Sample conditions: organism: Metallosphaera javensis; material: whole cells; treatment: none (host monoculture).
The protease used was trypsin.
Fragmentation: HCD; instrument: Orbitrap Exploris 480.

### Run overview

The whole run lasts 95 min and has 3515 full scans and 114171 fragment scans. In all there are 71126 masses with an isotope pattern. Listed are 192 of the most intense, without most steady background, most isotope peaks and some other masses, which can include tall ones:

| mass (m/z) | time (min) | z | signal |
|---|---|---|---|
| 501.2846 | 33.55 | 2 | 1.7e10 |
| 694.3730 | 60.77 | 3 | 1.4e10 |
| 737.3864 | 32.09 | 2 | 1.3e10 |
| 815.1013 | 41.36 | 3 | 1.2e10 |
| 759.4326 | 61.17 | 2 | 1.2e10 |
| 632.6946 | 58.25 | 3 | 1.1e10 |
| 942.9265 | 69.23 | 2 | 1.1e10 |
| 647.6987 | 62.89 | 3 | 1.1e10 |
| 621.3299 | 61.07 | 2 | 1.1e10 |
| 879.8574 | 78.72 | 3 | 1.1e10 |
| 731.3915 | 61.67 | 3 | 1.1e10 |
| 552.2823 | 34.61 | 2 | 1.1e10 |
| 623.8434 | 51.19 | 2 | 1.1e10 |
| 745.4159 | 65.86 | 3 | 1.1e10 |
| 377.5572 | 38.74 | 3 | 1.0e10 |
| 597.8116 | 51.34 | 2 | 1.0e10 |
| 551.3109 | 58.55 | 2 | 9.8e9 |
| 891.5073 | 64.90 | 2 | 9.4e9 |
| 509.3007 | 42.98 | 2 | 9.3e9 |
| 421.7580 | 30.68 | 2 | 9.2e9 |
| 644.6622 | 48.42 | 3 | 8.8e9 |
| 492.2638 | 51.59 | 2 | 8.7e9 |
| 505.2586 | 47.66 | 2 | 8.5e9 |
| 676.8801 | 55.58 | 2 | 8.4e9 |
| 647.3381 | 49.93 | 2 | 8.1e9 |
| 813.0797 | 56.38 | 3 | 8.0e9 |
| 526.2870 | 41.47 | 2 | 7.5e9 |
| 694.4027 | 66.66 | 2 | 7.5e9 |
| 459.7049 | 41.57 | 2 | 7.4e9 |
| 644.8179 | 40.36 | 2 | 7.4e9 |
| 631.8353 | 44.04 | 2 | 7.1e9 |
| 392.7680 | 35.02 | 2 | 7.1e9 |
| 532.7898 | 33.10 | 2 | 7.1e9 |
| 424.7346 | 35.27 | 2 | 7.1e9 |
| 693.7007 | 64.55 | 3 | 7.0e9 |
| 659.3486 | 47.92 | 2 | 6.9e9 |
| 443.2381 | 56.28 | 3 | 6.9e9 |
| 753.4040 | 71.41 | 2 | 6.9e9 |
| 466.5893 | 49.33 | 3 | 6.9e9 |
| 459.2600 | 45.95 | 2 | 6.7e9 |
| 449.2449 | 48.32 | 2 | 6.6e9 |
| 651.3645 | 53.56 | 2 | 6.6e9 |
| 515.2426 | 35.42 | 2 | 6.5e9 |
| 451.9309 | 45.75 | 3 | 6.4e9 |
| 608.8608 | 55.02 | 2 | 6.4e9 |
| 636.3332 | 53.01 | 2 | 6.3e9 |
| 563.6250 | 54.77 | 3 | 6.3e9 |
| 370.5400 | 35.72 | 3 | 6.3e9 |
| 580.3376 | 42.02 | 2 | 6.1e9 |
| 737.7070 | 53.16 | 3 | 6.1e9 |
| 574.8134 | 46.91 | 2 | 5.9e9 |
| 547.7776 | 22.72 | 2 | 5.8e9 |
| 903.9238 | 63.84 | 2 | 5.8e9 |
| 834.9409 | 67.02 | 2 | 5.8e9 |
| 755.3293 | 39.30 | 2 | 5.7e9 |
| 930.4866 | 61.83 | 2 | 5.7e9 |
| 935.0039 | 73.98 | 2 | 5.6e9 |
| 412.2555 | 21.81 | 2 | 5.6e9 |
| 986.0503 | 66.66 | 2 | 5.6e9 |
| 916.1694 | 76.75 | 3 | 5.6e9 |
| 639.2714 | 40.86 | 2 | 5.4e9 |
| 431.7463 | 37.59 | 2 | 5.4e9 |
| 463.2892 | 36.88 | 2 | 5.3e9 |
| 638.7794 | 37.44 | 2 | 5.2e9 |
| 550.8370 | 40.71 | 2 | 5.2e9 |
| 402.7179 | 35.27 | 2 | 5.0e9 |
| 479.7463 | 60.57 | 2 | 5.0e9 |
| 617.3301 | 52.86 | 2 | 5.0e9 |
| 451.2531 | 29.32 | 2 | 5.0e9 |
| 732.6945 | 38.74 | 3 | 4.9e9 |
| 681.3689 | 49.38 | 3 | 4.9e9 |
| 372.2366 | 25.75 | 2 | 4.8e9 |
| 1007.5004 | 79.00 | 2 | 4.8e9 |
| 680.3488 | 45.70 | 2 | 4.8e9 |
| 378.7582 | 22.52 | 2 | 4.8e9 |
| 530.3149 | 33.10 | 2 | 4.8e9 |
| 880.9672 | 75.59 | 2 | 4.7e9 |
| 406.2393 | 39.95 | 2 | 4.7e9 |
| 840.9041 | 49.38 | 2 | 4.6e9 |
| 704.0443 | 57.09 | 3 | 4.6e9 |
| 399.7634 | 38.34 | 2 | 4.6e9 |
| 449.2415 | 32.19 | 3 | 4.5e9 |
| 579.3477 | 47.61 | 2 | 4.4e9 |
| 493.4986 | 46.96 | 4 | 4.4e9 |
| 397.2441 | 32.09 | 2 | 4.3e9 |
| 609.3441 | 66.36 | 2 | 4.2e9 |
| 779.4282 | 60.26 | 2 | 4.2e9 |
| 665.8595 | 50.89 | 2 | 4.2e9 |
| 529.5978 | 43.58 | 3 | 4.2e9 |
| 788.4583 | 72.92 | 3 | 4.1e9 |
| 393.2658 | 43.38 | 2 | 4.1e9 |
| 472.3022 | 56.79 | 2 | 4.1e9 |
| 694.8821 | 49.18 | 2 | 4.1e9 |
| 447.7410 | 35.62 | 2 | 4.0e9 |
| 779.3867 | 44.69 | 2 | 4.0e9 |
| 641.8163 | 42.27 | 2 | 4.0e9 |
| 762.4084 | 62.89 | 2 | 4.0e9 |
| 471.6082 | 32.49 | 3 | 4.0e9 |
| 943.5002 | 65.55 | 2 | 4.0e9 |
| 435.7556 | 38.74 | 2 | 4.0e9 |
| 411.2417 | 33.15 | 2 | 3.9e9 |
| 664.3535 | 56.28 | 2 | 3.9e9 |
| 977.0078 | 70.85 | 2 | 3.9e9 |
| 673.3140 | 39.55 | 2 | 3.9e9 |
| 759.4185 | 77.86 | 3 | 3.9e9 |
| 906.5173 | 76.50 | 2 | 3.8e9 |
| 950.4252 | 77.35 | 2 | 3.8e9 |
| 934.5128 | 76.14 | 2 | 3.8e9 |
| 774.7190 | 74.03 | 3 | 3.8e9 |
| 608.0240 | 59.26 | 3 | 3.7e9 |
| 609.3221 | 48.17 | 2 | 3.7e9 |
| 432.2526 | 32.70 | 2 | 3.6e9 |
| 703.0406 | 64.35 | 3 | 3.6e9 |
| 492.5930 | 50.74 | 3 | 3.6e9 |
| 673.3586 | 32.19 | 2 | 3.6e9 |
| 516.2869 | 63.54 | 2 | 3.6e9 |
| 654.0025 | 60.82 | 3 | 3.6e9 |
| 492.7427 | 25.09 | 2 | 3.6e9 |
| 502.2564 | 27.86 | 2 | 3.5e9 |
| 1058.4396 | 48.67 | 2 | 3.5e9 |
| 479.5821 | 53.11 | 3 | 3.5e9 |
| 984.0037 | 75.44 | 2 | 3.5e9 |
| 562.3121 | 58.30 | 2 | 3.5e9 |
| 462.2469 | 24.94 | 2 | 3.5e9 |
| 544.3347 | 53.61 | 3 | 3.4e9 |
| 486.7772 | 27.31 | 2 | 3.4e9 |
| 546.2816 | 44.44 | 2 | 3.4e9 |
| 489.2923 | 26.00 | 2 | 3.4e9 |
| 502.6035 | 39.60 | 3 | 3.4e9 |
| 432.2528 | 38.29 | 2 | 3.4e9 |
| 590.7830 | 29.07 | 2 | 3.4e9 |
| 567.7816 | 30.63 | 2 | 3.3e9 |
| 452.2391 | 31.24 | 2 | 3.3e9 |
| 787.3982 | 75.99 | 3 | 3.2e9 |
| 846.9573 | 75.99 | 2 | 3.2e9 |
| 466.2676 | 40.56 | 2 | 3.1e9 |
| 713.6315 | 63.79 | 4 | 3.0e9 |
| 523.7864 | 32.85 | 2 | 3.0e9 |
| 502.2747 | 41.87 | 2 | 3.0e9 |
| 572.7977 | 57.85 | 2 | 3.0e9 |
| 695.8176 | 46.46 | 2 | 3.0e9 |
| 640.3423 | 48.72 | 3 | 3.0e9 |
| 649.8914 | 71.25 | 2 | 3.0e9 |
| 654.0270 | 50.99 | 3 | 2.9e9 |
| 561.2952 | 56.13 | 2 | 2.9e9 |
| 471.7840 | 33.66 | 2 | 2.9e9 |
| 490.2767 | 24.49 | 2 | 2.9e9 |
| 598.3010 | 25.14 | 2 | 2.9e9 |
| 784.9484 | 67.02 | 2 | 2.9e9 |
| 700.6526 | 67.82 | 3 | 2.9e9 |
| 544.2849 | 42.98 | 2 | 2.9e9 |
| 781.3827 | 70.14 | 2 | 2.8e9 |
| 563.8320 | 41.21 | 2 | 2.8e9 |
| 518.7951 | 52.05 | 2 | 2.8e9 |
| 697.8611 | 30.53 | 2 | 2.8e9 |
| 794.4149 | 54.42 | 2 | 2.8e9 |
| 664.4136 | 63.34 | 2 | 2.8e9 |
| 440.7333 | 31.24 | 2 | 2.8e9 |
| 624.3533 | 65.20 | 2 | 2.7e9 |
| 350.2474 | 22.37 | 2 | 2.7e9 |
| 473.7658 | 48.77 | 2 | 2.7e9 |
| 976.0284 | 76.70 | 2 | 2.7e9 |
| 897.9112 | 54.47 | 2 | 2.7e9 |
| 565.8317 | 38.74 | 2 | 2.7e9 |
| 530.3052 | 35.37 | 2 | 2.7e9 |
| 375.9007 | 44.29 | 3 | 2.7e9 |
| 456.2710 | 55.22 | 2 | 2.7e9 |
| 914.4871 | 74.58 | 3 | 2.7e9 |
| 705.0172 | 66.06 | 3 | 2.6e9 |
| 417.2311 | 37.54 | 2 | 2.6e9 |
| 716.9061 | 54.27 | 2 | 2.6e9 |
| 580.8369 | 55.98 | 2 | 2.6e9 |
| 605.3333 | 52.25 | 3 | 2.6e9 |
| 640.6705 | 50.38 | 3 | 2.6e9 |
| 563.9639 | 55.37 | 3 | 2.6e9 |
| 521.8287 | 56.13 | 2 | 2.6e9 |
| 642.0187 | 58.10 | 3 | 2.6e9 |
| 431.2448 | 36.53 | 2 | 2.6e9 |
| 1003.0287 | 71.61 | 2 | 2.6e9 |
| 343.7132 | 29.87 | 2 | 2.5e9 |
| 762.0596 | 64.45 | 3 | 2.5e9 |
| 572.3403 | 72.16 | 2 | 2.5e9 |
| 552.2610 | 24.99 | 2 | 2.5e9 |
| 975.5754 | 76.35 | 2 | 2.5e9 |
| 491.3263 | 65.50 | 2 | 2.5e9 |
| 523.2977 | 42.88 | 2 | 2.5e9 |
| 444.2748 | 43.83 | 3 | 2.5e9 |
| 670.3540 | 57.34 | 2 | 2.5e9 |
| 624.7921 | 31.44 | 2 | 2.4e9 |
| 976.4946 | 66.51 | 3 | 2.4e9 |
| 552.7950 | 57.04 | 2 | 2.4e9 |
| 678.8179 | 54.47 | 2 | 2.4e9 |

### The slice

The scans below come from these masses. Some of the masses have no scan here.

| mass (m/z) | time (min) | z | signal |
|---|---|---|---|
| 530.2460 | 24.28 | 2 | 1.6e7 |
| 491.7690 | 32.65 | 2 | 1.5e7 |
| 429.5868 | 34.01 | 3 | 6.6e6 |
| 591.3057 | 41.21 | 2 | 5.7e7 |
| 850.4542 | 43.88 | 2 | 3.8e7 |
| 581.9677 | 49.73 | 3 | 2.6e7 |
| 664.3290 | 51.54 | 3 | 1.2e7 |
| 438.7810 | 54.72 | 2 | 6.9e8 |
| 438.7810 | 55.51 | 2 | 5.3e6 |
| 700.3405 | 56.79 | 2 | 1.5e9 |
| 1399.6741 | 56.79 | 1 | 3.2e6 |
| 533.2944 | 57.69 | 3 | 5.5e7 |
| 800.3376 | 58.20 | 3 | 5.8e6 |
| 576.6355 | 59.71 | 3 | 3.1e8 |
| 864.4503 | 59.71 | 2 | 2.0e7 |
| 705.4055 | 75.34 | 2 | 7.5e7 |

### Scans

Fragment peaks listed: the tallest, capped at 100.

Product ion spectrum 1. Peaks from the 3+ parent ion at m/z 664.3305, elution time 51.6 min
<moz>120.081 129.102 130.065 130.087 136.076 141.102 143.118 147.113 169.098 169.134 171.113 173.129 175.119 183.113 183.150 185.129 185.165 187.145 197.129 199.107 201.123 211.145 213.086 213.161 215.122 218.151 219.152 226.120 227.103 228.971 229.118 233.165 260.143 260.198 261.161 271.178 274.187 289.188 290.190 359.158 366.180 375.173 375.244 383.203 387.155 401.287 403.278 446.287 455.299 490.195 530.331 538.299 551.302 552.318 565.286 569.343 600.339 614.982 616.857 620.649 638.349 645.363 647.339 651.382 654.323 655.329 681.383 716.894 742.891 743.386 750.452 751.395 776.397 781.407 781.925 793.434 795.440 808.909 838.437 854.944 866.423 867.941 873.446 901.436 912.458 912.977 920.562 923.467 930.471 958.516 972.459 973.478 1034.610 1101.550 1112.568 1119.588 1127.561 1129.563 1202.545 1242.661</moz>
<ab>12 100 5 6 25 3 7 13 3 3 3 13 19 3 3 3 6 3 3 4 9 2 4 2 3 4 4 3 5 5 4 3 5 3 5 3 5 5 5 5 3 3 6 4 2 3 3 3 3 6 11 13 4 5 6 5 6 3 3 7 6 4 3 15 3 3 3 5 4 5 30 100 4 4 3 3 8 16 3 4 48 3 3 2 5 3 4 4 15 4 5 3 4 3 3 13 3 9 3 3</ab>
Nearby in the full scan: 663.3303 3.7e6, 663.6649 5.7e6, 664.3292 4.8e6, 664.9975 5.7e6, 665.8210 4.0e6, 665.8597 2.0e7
Interpretation: MKDDPERPVFMDELLR - 99%
Fragment matches: y12++ = 751.395 | y14++ = 866.423 | y1 = 175.119 | y13++ = 808.909 | y15++ = 930.471 | y9 = 1119.588 | F immonium = 120.081 | y4 = 530.331 | y15+++ = 620.649 | b4 = 490.195 | y10++ = 638.349 | b2 = 260.143 | int(KDD) = 359.158 | y7 = 923.467 | int(PER) = 383.203 | y5 = 645.363 | y12-NH3++ = 742.891 | y6 = 776.397 | y3 = 401.287 | b3 = 375.173 | y2-NH3 = 271.178

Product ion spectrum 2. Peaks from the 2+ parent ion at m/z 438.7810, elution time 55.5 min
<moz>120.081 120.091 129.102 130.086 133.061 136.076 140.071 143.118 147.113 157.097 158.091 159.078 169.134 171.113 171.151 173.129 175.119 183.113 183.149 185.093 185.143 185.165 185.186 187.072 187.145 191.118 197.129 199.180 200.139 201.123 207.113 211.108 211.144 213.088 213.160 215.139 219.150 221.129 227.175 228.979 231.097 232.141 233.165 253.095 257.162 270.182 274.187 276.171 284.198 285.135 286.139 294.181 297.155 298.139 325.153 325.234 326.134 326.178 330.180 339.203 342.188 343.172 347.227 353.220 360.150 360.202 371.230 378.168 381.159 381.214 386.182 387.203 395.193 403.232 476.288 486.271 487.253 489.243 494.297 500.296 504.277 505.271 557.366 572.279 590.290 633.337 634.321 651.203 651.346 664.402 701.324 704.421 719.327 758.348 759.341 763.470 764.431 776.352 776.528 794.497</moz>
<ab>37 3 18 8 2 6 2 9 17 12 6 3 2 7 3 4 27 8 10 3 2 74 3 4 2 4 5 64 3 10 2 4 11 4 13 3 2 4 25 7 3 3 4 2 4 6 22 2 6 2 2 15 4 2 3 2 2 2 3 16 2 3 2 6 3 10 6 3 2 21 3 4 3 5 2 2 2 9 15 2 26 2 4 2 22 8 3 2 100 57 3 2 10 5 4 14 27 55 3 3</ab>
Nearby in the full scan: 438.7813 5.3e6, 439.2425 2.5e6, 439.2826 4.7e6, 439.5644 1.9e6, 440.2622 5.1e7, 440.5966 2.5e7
Interpretation: LVGILSFK - 99%
Fragment matches: a2 = 185.165 | y6 = 664.402 | F immonium = 120.081 | y3 = 381.214 | y1-H2O = 129.102 | y1 = 147.113 | y4 = 494.297 | y2 = 294.181 | y7 = 763.470 | b2 = 213.160 | y1-NH3 = 130.086 | b3 = 270.182 | int(GIL) = 284.198 | int(GILS) = 371.230 | y4-H2O = 476.288 | y2-H2O = 276.171

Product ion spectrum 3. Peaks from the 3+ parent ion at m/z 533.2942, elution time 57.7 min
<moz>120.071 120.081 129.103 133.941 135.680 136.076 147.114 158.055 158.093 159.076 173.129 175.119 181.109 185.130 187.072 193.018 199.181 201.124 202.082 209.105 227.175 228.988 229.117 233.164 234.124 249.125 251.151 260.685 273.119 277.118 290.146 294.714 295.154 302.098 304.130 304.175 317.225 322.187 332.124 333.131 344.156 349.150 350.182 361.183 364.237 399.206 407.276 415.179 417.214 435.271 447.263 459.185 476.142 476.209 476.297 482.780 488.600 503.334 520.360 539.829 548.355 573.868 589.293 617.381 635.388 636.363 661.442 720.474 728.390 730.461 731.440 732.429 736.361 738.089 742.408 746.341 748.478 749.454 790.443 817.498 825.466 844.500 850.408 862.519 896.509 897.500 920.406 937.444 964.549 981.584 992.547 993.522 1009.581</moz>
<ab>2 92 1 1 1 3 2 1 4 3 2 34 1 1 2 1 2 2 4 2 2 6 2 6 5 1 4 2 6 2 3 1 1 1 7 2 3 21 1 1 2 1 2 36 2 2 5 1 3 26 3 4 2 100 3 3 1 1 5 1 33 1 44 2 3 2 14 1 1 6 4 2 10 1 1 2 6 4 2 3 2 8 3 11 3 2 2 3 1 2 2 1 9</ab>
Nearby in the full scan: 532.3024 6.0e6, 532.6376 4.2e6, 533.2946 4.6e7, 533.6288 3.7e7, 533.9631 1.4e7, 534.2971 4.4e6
Interpretation: LAHLIISNFIDADR - 99%
Fragment matches: y4 = 476.209 | F immonium = 120.081 | y5 = 589.293 | y3 = 361.183 | y1 = 175.119 | b5 = 548.355 | b4 = 435.271 | b3 = 322.187 | b6 = 661.442 | b8 = 862.519 | y6 = 736.361 | b9 = 1009.581 | b8-H2O = 844.500 | y2-NH3 = 273.119 | b7 = 748.478 | b7-H2O = 730.461 | a4 = 407.276 | a5 = 520.360 | y4-NH3 = 459.185 | y1-NH3 = 158.093 | int(HL) = 251.151 | int(SN) = 202.082 | y8 = 937.444 | y2 = 290.146 | y7 = 850.408 | int(DA-CO) = 159.076 | y3-NH3 = 344.156 | int(LI-CO) = 199.181 | int(ID) = 229.117 | int(IS) = 201.124 | int(DA) = 187.072 | int(HLI) = 364.237 | a9 = 981.584 | y8-NH3 = 920.406 | int(IS-CO) = 173.129 | int(AH) = 209.105 | b9-NH3 = 992.547 | b3-H2O = 304.175 | int(LI) = 227.175 | int(SNF) = 349.150 | int(DAD) = 302.098 | a7 = 720.474 | int(IDAD) = 415.179 | y5++ = 295.154 | b2 = 185.130 | int(AH-CO) = 181.109

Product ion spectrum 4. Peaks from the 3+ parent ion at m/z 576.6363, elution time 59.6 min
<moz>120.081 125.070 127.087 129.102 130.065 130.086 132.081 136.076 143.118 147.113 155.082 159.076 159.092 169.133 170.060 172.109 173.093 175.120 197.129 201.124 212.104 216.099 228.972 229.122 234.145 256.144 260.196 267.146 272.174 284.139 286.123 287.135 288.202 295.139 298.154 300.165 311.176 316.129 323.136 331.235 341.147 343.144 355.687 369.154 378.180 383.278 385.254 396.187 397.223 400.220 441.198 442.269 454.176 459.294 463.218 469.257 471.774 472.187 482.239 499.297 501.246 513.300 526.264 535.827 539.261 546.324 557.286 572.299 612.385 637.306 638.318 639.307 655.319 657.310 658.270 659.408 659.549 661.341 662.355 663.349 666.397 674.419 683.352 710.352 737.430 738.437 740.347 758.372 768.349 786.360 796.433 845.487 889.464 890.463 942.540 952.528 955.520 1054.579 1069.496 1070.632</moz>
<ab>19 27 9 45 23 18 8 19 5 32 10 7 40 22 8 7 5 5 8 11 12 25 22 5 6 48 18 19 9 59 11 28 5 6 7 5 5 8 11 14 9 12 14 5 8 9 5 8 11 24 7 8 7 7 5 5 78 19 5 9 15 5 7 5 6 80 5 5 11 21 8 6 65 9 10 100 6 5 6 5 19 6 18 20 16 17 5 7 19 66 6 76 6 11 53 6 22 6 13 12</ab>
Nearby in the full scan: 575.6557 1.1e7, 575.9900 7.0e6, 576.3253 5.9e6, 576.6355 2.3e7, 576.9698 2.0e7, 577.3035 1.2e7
Interpretation: KWEGPGMPWLSQALK - 99%
Fragment matches: y6 = 659.408 | y5 = 546.324 | y8++ = 471.774 | y7 = 845.487 | b7 = 786.360 | b6 = 655.319 | int(PW) = 284.139 | y8 = 942.540 | int(PW-CO) = 256.144 | y1-H2O = 129.102 | W immonium = 159.092 | y1 = 147.113 | int(SQA) = 287.135 | int(SQ) = 216.099 | int(LSQA) = 400.220 | b6-H2O = 637.306 | b7-H2O = 768.349 | int(PWLSQA) = 683.352 | y2 = 260.196 | y1-NH3 = 130.086 | b4 = 501.246 | y3 = 331.235 | b9 = 1069.496 | int(GPG) = 212.104 | int(GPGM) = 343.144 | int(PWL) = 397.223 | int(PGM) = 286.123 | int(LS) = 201.124 | int(GP) = 155.082 | int(EGPG) = 341.147 | int(GP-CO) = 127.087 | y4-NH3 = 442.269 | int(WE) = 316.129 | y4 = 459.294 | b2-NH3 = 298.154 | y10-NH3++ = 557.286

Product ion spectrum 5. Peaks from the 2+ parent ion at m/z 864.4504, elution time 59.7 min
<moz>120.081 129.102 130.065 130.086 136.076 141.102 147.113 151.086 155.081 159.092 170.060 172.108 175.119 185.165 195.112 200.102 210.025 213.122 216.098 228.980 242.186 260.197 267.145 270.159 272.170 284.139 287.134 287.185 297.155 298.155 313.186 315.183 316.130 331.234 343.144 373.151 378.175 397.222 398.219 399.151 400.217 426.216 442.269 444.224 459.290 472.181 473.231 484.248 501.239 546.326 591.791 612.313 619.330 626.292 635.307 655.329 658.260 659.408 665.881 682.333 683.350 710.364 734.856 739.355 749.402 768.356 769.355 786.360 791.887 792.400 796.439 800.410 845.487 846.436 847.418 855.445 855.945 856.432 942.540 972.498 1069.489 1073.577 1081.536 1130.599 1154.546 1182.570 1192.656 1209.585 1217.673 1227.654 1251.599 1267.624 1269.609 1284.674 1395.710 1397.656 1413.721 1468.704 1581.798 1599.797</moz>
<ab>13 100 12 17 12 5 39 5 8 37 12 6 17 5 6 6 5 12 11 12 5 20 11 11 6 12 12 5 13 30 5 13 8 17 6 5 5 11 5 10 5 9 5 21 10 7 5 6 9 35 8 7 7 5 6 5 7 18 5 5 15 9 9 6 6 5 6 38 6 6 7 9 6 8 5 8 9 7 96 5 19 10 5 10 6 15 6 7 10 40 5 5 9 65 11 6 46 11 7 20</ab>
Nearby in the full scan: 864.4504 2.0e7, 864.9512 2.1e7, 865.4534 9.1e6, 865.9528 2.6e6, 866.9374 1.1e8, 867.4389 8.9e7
The same neutral mass as scan 4, at another charge and at about the same time. Shared peaks include that scan's y1, y2, y3, y4, y5, y6, y7 and y8.
Interpretation: KWEGPGMPWLSQALK - 99%
Fragment matches: y1-H2O = 129.102 | y8 = 942.540 | y12 = 1284.674 | y13 = 1413.721 | y11 = 1227.654 | y1 = 147.113 | b7 = 786.360 | W immonium = 159.092 | y5 = 546.326 | b2-NH3 = 298.155 | b3 = 444.224 | y2 = 260.197 | y14 = 1599.797 | b9 = 1069.489 | y6 = 659.408 | y1-NH3 = 130.086 | y3 = 331.234 | b10 = 1182.570 | int(PWLSQA) = 683.350 | b2 = 315.183 | int(PW) = 284.139 | int(SQA) = 287.134 | y13-H2O = 1395.710 | int(SQ) = 216.098 | b13 = 1468.704 | int(PWL) = 397.222 | y4 = 459.290 | y10 = 1130.599 | y9 = 1073.577 | parent-NH3++ = 855.945 | b4 = 501.239 | b11 = 1269.609 | y14++ = 800.410 | b3-H2O = 426.216 | b13++ = 734.856 | b10++ = 591.791 | parent-H2O++ = 855.445 | int(WE) = 316.130 | int(GP) = 155.081 | b14 = 1581.798 | int(PWLSQ) = 612.313 | y7 = 845.487 | b11++ = 635.307 | b12 = 1397.656 | int(GPGM) = 343.144 | int(QA) = 200.102 | y14-NH3++ = 791.887 | int(QA-CO) = 172.108 | b7-H2O = 768.356 | int(PGMPWL) = 682.333 | a2 = 287.185 | b11-H2O = 1251.599 | y2-H2O = 242.186 | int(LSQA) = 400.217 | y4-NH3 = 442.269 | int(WEG) = 373.151 | int(QAL) = 313.186

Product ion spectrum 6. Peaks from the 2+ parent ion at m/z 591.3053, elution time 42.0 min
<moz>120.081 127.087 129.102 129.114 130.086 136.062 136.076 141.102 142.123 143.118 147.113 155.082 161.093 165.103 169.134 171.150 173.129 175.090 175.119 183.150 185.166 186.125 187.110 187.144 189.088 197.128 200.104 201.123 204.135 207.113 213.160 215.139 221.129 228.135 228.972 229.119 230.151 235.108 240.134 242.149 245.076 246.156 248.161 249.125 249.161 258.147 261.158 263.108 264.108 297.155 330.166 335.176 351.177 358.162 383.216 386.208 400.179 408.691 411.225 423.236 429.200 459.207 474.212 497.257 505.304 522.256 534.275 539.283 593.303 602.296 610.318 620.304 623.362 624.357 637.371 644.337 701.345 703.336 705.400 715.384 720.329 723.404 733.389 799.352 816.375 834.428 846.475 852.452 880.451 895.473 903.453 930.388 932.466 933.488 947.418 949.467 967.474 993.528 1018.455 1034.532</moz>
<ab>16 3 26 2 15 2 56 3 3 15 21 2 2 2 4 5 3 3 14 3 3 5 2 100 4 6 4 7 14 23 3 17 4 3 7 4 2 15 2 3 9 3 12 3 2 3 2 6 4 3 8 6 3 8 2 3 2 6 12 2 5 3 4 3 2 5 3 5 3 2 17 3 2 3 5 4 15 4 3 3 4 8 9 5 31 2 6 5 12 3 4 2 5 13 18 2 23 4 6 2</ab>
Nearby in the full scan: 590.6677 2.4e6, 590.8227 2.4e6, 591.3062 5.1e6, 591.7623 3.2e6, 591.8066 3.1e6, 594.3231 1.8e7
Interpretation: TLDEIAQYTK - 99%
Fragment matches: a2 = 187.144 | Y immonium = 136.076 | y1-H2O = 129.102 | y8 = 967.474 | y1 = 147.113 | b2 = 215.139 | y5 = 610.318 | y1-NH3 = 130.086 | y2 = 248.161 | y3 = 411.225 | int(DE) = 245.076 | y6 = 723.404 | int(LDE) = 358.162 | b3 = 330.166 | int(LD-CO) = 201.123 | b2-H2O = 197.128 | y4 = 539.283 | y4-NH3 = 522.256 | y7 = 852.452 | int(DEIA) = 429.200 | int(AQ) = 200.104 | int(LD) = 229.119 | b4 = 459.207 | y6-H2O = 705.400 | y5-NH3++ = 297.155 | y8-H2O = 949.467 | y7-H2O = 834.428 | y2-H2O = 230.151

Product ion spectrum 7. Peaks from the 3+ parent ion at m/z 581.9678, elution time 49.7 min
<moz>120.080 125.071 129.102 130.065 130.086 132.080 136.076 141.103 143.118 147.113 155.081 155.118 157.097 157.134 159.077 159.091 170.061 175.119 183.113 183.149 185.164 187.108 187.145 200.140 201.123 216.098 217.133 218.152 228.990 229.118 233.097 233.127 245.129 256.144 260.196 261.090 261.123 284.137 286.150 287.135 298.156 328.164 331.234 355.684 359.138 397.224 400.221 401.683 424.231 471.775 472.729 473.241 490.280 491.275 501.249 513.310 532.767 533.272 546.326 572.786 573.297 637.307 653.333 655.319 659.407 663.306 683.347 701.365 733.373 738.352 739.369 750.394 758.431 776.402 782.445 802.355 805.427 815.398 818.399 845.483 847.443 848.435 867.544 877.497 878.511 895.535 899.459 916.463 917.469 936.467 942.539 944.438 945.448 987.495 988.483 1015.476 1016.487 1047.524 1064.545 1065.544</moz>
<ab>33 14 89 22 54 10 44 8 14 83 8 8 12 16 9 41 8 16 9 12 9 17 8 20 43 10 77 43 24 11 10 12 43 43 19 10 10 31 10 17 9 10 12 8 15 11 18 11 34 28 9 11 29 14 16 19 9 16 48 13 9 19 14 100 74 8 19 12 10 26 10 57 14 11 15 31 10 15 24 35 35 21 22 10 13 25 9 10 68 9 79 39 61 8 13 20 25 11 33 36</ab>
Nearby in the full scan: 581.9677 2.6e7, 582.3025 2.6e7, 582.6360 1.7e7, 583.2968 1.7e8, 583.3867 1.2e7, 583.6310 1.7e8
Relative to scan 4, this peptide measures about 15.99 Da heavier. The peaks in common include that scan's y1, y2, y3, y5, y6, y7, y8 and y8++. Shifted by that mass: scan 4's b7 to 802.355.
Interpretation: KWEGPGM(ox)PWLSQALK - 99%
Fragment matches: b6 = 655.319 | y1-H2O = 129.102 | y1 = 147.113 | y8 = 942.539 | y6 = 659.407 | y1-NH3 = 130.086 | y5 = 546.326 | W immonium = 159.091 | y7 = 845.483 | b7 = 802.355 | y8++ = 471.775 | b7-CH4SO = 738.352 | b6-H2O = 637.307 | int(PWLSQA) = 683.347 | y2 = 260.196 | int(LSQA) = 400.221 | int(SQA) = 287.135 | b4 = 501.249 | int(GPGM(ox)) = 359.138 | y3 = 331.234 | int(PWL) = 397.224 | b7++ = 401.683 | b6++ = 328.164 | b2-NH3 = 298.156

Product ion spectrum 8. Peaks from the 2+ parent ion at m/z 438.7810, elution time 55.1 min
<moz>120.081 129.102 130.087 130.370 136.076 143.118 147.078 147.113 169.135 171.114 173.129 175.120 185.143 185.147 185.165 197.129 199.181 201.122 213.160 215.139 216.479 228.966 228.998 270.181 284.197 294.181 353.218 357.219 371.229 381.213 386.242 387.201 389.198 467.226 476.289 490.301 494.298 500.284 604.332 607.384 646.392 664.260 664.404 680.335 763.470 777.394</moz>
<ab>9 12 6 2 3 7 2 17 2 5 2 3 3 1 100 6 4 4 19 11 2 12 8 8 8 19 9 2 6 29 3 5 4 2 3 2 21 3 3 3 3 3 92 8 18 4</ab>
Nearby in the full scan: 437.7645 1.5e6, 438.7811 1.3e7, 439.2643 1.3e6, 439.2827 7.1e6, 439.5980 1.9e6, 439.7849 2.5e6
The same precursor as scan 2 and at about the same time. Recurring here: that scan's b2, b3, y1, y2, y3, y4, y6 and y7.
Interpretation: LVGILSFK - 99%
Fragment matches: a2 = 185.165 | y6 = 664.404 | y3 = 381.213 | y4 = 494.298 | y2 = 294.181 | b2 = 213.160 | y7 = 763.470 | y1 = 147.113 | y1-H2O = 129.102 | F immonium = 120.081 | int(GIL) = 284.197 | b3 = 270.181 | int(GI-CO) = 143.118 | y1-NH3 = 130.087 | int(GILS) = 371.229 | int(GI) = 171.114 | int(LS) = 201.122 | y5 = 607.384 | y6-H2O = 646.392 | y4-H2O = 476.289 | int(LS-CO) = 173.129

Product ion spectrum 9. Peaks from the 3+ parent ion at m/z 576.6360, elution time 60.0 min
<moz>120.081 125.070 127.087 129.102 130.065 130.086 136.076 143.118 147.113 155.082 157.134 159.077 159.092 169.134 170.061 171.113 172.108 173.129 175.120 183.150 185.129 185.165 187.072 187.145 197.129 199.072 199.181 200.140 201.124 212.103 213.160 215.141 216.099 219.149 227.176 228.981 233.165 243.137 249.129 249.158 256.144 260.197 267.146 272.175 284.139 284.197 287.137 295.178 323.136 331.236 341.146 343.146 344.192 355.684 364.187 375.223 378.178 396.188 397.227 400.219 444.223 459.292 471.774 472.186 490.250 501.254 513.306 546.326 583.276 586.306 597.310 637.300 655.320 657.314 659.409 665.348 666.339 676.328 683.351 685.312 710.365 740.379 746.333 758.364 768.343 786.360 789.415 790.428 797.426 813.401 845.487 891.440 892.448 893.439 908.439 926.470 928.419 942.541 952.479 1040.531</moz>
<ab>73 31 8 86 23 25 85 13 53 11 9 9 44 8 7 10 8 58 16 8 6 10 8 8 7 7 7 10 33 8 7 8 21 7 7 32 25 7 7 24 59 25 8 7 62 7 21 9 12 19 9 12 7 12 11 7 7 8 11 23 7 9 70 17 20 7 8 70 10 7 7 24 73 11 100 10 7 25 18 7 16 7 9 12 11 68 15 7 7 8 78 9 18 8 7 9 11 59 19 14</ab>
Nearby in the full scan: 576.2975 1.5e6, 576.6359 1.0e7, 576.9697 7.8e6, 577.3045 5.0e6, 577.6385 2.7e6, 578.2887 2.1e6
The same neutral mass as scan 5, at another charge and at about the same time. Shared peaks include that scan's y1, y2, y3, y4, y5, y6, y7 and y8.
Interpretation: KWEGPGMPWLSQALK - 99%
Fragment matches: y6 = 659.409 | y1-H2O = 129.102 | y7 = 845.487 | b6 = 655.320 | y8++ = 471.774 | y5 = 546.326 | b7 = 786.360 | y8 = 942.541 | y1 = 147.113 | W immonium = 159.092 | y1-NH3 = 130.086 | y2 = 260.197 | int(LSQA) = 400.219 | int(SQA) = 287.137 | y3 = 331.236 | int(PWLSQA) = 683.351 | int(GPGM) = 343.146 | a7 = 758.364 | b7-H2O = 768.343 | int(PWL) = 397.227 | b10-NH3++ = 583.276 | y4 = 459.292 | int(EGPG) = 341.146 | int(GPG) = 212.103 | b3 = 444.223

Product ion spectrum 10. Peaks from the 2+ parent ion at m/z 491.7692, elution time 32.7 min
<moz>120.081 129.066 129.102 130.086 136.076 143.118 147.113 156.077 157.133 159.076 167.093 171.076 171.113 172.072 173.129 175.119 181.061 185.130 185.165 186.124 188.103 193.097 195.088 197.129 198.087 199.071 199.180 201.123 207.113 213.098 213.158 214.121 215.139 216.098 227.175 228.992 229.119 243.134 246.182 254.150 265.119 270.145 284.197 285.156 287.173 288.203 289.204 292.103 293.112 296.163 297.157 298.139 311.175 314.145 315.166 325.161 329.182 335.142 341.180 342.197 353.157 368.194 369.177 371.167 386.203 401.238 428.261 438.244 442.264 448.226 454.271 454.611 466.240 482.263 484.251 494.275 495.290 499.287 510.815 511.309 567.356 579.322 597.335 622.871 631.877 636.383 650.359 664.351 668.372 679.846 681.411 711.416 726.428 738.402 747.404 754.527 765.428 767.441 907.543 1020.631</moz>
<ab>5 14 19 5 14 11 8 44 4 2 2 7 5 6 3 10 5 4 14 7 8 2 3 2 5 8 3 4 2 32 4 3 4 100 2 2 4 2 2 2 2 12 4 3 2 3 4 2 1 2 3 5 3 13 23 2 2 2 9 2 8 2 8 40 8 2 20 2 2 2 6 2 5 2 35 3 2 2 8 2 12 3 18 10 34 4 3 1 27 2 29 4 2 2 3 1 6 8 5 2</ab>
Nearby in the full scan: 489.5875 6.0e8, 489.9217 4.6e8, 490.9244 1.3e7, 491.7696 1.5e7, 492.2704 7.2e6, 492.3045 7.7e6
Interpretation: TNVAIIGTGH - 99%
Fragment matches: b2 = 216.098 | y1 = 156.077 | y4 = 371.167 | y5 = 484.251 | y2 = 213.098 | y7 = 668.372 | b3 = 315.166 | y6 = 597.335 | y3 = 314.145 | int(VA-CO) = 143.118 | b4 = 386.203 | y8 = 767.441 | b4-NH3 = 369.177 | a2 = 188.103 | y4-H2O = 353.157 | b2-NH3 = 199.071 | int(NV-CO) = 186.124 | y5-H2O = 466.240 | b2-H2O = 198.087 | int(VA) = 171.113 | b3-NH3 = 298.139 | int(VAI) = 284.197 | int(AI-CO) = 157.133 | int(AI) = 185.130 | int(NVA) = 285.156 | int(II-CO) = 199.180 | int(NV) = 214.121 | b3-H2O = 297.157 | y2-H2O = 195.088 | y7-H2O = 650.359 | y6-H2O = 579.322 | int(IGTG) = 329.182 | int(GT) = 159.076 | b5-NH3 = 482.263 | b4-H2O = 368.194 | a3 = 287.173 | int(II) = 227.175 | b5 = 499.287

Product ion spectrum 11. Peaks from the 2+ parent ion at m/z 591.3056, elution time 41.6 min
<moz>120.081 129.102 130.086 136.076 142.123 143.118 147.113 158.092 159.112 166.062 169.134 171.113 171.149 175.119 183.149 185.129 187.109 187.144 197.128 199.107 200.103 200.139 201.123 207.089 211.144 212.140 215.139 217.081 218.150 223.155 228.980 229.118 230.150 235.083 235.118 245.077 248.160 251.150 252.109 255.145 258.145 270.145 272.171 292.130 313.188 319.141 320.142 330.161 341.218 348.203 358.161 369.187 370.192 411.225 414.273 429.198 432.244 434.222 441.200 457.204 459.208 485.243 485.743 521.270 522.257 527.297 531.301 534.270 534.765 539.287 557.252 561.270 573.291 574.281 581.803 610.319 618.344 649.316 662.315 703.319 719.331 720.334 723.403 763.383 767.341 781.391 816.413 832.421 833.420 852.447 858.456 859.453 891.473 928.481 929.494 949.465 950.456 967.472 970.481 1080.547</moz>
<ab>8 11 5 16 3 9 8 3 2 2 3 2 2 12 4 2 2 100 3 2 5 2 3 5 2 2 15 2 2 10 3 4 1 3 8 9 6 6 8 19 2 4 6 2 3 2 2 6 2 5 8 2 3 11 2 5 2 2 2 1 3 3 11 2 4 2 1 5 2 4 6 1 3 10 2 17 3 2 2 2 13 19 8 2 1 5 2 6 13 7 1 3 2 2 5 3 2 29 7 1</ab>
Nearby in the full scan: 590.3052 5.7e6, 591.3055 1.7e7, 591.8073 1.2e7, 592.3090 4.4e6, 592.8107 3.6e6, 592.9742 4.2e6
The same precursor as scan 6 and at about the same time. The peaks in common include that scan's y1, y2, y3, y4, y5, y6, y7 and y8.
Interpretation: TLDEIAQYTK - 99%
Fragment matches: a2 = 187.144 | y8 = 967.472 | y5 = 610.319 | Y immonium = 136.076 | b2 = 215.139 | y1-H2O = 129.102 | y3 = 411.225 | int(DE) = 245.077 | int(LDE) = 358.161 | y1 = 147.113 | y6 = 723.403 | y7 = 852.447 | y2 = 248.160 | b3 = 330.161 | int(DEIA) = 429.198 | int(AQ) = 200.103 | y1-NH3 = 130.086 | y4 = 539.287 | y4-NH3 = 522.257 | int(LD) = 229.118 | int(IAQ) = 313.188 | int(LD-CO) = 201.123 | b2-H2O = 197.128 | b4 = 459.208 | y8-H2O = 949.465 | y4-H2O = 521.270 | y8-NH3 = 950.456 | int(IA) = 185.129 | int(QY) = 292.130 | int(DE-CO) = 217.081 | b4-H2O = 441.200 | y2-H2O = 230.150 | y9 = 1080.547

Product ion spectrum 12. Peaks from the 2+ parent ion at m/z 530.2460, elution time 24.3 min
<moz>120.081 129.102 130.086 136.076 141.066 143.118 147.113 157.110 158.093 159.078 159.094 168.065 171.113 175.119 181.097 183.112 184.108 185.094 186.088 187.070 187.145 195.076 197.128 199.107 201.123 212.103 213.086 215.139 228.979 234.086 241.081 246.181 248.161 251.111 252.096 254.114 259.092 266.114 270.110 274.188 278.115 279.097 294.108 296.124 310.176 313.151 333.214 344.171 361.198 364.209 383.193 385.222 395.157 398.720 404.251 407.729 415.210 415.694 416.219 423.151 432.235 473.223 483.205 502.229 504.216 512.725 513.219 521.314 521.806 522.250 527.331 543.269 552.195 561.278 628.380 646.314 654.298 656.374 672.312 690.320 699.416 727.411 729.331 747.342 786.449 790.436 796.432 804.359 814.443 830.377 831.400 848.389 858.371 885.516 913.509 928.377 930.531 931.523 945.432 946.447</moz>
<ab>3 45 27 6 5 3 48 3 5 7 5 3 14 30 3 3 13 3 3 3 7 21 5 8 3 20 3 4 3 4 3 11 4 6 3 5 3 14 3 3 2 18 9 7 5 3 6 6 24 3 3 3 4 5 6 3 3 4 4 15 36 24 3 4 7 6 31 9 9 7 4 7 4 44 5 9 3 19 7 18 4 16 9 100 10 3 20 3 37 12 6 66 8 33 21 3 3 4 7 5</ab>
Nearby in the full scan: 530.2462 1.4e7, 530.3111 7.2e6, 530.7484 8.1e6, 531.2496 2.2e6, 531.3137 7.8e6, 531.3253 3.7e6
Interpretation: NPTGEEAWR - 99%
Fragment matches: y6 = 747.342 | y7 = 848.389 | y4 = 561.278 | y3 = 432.235 | y1 = 175.119 | y8++ = 473.223 | y2 = 361.198 | b2-NH3 = 195.076 | b2 = 212.103 | y5 = 690.320 | int(PT-CO) = 171.113 | a2 = 184.108 | y7-H2O = 830.377 | y6-H2O = 729.331 | int(PT) = 199.107 | y5-H2O = 672.312 | y4-H2O = 543.269 | b3-NH3 = 296.124 | int(TG) = 159.078 | y2-NH3 = 344.171 | W immonium = 159.094 | int(TG-H2O) = 141.066 | y1-NH3 = 158.093 | y7-H2O++ = 415.694 | b3 = 313.151 | int(PT-H2O) = 181.097 | int(GE) = 187.070 | int(EE) = 259.092 | y3-NH3 = 415.210 | int(EE-H2O) = 241.081

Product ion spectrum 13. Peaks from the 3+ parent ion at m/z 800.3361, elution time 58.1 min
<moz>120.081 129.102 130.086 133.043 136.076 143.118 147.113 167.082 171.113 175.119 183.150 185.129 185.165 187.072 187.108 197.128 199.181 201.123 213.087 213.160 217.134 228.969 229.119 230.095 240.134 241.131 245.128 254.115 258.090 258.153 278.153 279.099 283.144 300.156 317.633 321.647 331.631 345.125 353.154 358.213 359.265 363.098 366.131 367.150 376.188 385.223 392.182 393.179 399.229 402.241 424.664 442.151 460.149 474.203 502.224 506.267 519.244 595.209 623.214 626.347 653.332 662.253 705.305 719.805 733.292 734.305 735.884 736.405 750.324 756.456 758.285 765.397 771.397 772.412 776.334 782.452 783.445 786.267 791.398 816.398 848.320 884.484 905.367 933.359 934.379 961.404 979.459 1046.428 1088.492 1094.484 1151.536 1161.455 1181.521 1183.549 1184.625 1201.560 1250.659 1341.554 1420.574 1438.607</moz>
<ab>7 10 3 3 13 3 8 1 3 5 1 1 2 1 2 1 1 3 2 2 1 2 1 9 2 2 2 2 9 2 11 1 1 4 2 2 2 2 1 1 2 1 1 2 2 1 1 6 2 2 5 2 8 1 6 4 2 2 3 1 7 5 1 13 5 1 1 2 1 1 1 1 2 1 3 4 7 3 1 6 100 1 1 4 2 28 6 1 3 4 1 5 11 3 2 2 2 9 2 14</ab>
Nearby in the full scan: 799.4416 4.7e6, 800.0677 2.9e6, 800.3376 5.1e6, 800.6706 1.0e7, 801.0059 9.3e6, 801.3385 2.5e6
Interpretation: TREDC(cam)ADIPC(cam)SDYYFLDMK - 99%
Fragment matches: b7 = 848.320 | b8 = 961.404 | y11 = 1438.607 | y11++ = 719.805 | Y immonium = 136.076 | y9 = 1181.521 | y2 = 278.153 | y1-H2O = 129.102 | y10 = 1341.554 | int(PC(cam)) = 258.090 | int(PC(cam)-CO) = 230.095 | y1 = 147.113 | int(PC(cam)SD) = 460.149 | y5 = 653.332 | F immonium = 120.081 | y3 = 393.179 | b4 = 502.224 | y6 = 816.398 | y7 = 979.459 | b5 = 662.253 | b6 = 733.292 | b7++ = 424.664 | int(ADI) = 300.156 | y8 = 1094.484 | y4 = 506.267 | C(cam) immonium = 133.043 | y1-NH3 = 130.086 | int(DI-CO) = 201.123 | int(PC(cam)SDY) = 623.214 | b5++ = 331.631 | int(PC(cam)S) = 345.125 | b6++ = 367.150 | int(FLD) = 376.188 | b2 = 258.153 | b2-NH3 = 241.131 | int(AD) = 187.072 | int(SDY) = 366.131 | int(DY) = 279.099 | int(DI) = 229.119 | int(YYF) = 474.203 | int(C(cam)SD) = 363.098

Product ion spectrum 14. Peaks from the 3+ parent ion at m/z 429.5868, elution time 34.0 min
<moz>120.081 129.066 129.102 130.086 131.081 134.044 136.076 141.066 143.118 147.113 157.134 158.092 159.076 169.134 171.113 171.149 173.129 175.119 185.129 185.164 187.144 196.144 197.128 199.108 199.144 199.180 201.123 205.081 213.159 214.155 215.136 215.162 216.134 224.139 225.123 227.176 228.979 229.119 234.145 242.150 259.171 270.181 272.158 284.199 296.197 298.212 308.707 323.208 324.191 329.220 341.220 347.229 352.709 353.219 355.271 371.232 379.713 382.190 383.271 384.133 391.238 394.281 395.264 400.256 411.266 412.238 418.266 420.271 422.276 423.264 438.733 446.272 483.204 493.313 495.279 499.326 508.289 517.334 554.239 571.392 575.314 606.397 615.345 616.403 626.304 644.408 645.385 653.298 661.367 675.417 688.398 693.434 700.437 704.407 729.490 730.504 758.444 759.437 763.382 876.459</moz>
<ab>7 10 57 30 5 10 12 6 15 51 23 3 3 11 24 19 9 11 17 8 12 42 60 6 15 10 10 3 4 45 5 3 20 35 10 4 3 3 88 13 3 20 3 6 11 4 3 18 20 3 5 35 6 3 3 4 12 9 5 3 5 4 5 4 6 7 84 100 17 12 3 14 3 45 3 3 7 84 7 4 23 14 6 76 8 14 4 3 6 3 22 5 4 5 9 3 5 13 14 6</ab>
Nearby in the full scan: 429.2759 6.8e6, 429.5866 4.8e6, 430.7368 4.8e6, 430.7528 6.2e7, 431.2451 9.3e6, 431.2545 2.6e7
Interpretation: IAIILHSASAYK - 90%
Fragment matches: y1-H2O = 129.102 | y1 = 147.113 | y1-NH3 = 130.086 | a2 = 157.134 | b2 = 185.129 | Y immonium = 136.076 | y7++ = 382.190 | y8 = 876.459 | b3 = 298.212 | y8++ = 438.733 | y9++ = 495.279

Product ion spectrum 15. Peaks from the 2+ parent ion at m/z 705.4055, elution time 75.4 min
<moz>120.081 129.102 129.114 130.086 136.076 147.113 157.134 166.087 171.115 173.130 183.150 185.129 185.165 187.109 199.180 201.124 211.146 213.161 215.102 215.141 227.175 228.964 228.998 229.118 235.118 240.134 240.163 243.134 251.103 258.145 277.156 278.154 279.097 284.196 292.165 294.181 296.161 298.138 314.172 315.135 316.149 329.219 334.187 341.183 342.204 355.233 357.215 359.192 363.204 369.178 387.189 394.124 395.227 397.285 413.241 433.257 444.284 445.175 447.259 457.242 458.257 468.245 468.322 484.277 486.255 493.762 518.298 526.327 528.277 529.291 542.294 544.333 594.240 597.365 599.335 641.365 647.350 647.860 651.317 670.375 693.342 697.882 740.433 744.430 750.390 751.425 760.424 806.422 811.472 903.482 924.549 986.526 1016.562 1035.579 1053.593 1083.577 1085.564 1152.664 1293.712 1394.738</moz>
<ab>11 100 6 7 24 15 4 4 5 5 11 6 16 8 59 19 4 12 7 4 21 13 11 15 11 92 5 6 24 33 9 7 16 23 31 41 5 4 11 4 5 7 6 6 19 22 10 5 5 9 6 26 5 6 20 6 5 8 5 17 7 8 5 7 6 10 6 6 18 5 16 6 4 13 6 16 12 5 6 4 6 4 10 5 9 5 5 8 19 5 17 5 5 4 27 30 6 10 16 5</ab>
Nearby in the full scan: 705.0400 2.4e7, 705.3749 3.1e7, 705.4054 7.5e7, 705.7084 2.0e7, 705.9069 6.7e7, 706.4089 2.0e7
Interpretation: GSLVEIAVIAYKF - 99%
Fragment matches: b3-H2O = 240.134 | y2 = 294.181 | b3 = 258.145 | y9 = 1053.593 | Y immonium = 136.076 | int(IAV) = 284.196 | int(AVIA) = 355.233 | int(VEIA) = 413.241 | int(LVE) = 342.204 | y7 = 811.472 | y4 = 528.277 | y3 = 457.242 | y8 = 924.549 | y5 = 641.365 | F immonium = 120.081 | int(EIA) = 314.172 | b4 = 357.215 | y10 = 1152.664 | y6 = 740.433 | y2-NH3 = 277.156 | b5-H2O = 468.245 | a4 = 329.219 | a5 = 458.257 | b5 = 486.255 | y9-H2O++ = 518.298 | b6 = 599.335 | b8-H2O = 751.425 | int(AYK) = 363.204 | int(EIA-H2O) = 296.161 | int(VIAY) = 447.259 | y1 = 166.087 | b7 = 670.375 | y9-H2O = 1035.579

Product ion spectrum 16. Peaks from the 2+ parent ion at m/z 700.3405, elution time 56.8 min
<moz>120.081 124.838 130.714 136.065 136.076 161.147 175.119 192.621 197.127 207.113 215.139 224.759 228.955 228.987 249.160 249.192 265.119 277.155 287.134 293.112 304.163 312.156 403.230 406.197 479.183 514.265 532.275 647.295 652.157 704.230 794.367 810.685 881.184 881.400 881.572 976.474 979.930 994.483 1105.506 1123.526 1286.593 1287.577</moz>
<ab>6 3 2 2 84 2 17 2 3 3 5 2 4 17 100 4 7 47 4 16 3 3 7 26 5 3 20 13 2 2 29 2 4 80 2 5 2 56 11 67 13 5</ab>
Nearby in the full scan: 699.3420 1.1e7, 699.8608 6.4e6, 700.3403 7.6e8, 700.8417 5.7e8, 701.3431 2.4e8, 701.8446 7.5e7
Interpretation: LYELSFDEVER - 99%
Fragment matches: a2 = 249.160 | Y immonium = 136.076 | y7 = 881.400 | y9 = 1123.526 | y8 = 994.483 | b2 = 277.155 | y6 = 794.367 | b3 = 406.197 | y4 = 532.275 | y1 = 175.119 | int(YE) = 293.112 | y10 = 1286.593 | y5 = 647.295 | y9-H2O = 1105.506 | y3 = 403.230 | int(YE-CO) = 265.119 | F immonium = 120.081 | y8-H2O = 976.474 | y2-NH3 = 287.134 | y4-H2O = 514.265 | y2 = 304.163

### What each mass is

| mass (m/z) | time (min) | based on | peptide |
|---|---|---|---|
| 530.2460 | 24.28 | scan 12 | NPTGEEAWR |
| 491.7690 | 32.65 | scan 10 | TNVAIIGTGH |
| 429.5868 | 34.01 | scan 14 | IAIILHSASAYK |
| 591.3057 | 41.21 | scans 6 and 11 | TLDEIAQYTK |
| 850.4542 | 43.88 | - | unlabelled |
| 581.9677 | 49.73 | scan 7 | KWEGPGM(ox)PWLSQALK |
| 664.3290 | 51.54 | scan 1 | MKDDPERPVFMDELLR |
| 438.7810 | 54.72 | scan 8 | LVGILSFK |
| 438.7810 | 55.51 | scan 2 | LVGILSFK |
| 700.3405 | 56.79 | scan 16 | LYELSFDEVER |
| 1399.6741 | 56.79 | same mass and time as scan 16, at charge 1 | LYELSFDEVER |
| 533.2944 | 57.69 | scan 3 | LAHLIISNFIDADR |
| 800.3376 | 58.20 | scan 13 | TREDC(cam)ADIPC(cam)SDYYFLDMK |
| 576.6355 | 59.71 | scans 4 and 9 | KWEGPGMPWLSQALK |
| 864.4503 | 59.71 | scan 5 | KWEGPGMPWLSQALK |
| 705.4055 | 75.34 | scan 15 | GSLVEIAVIAYKF |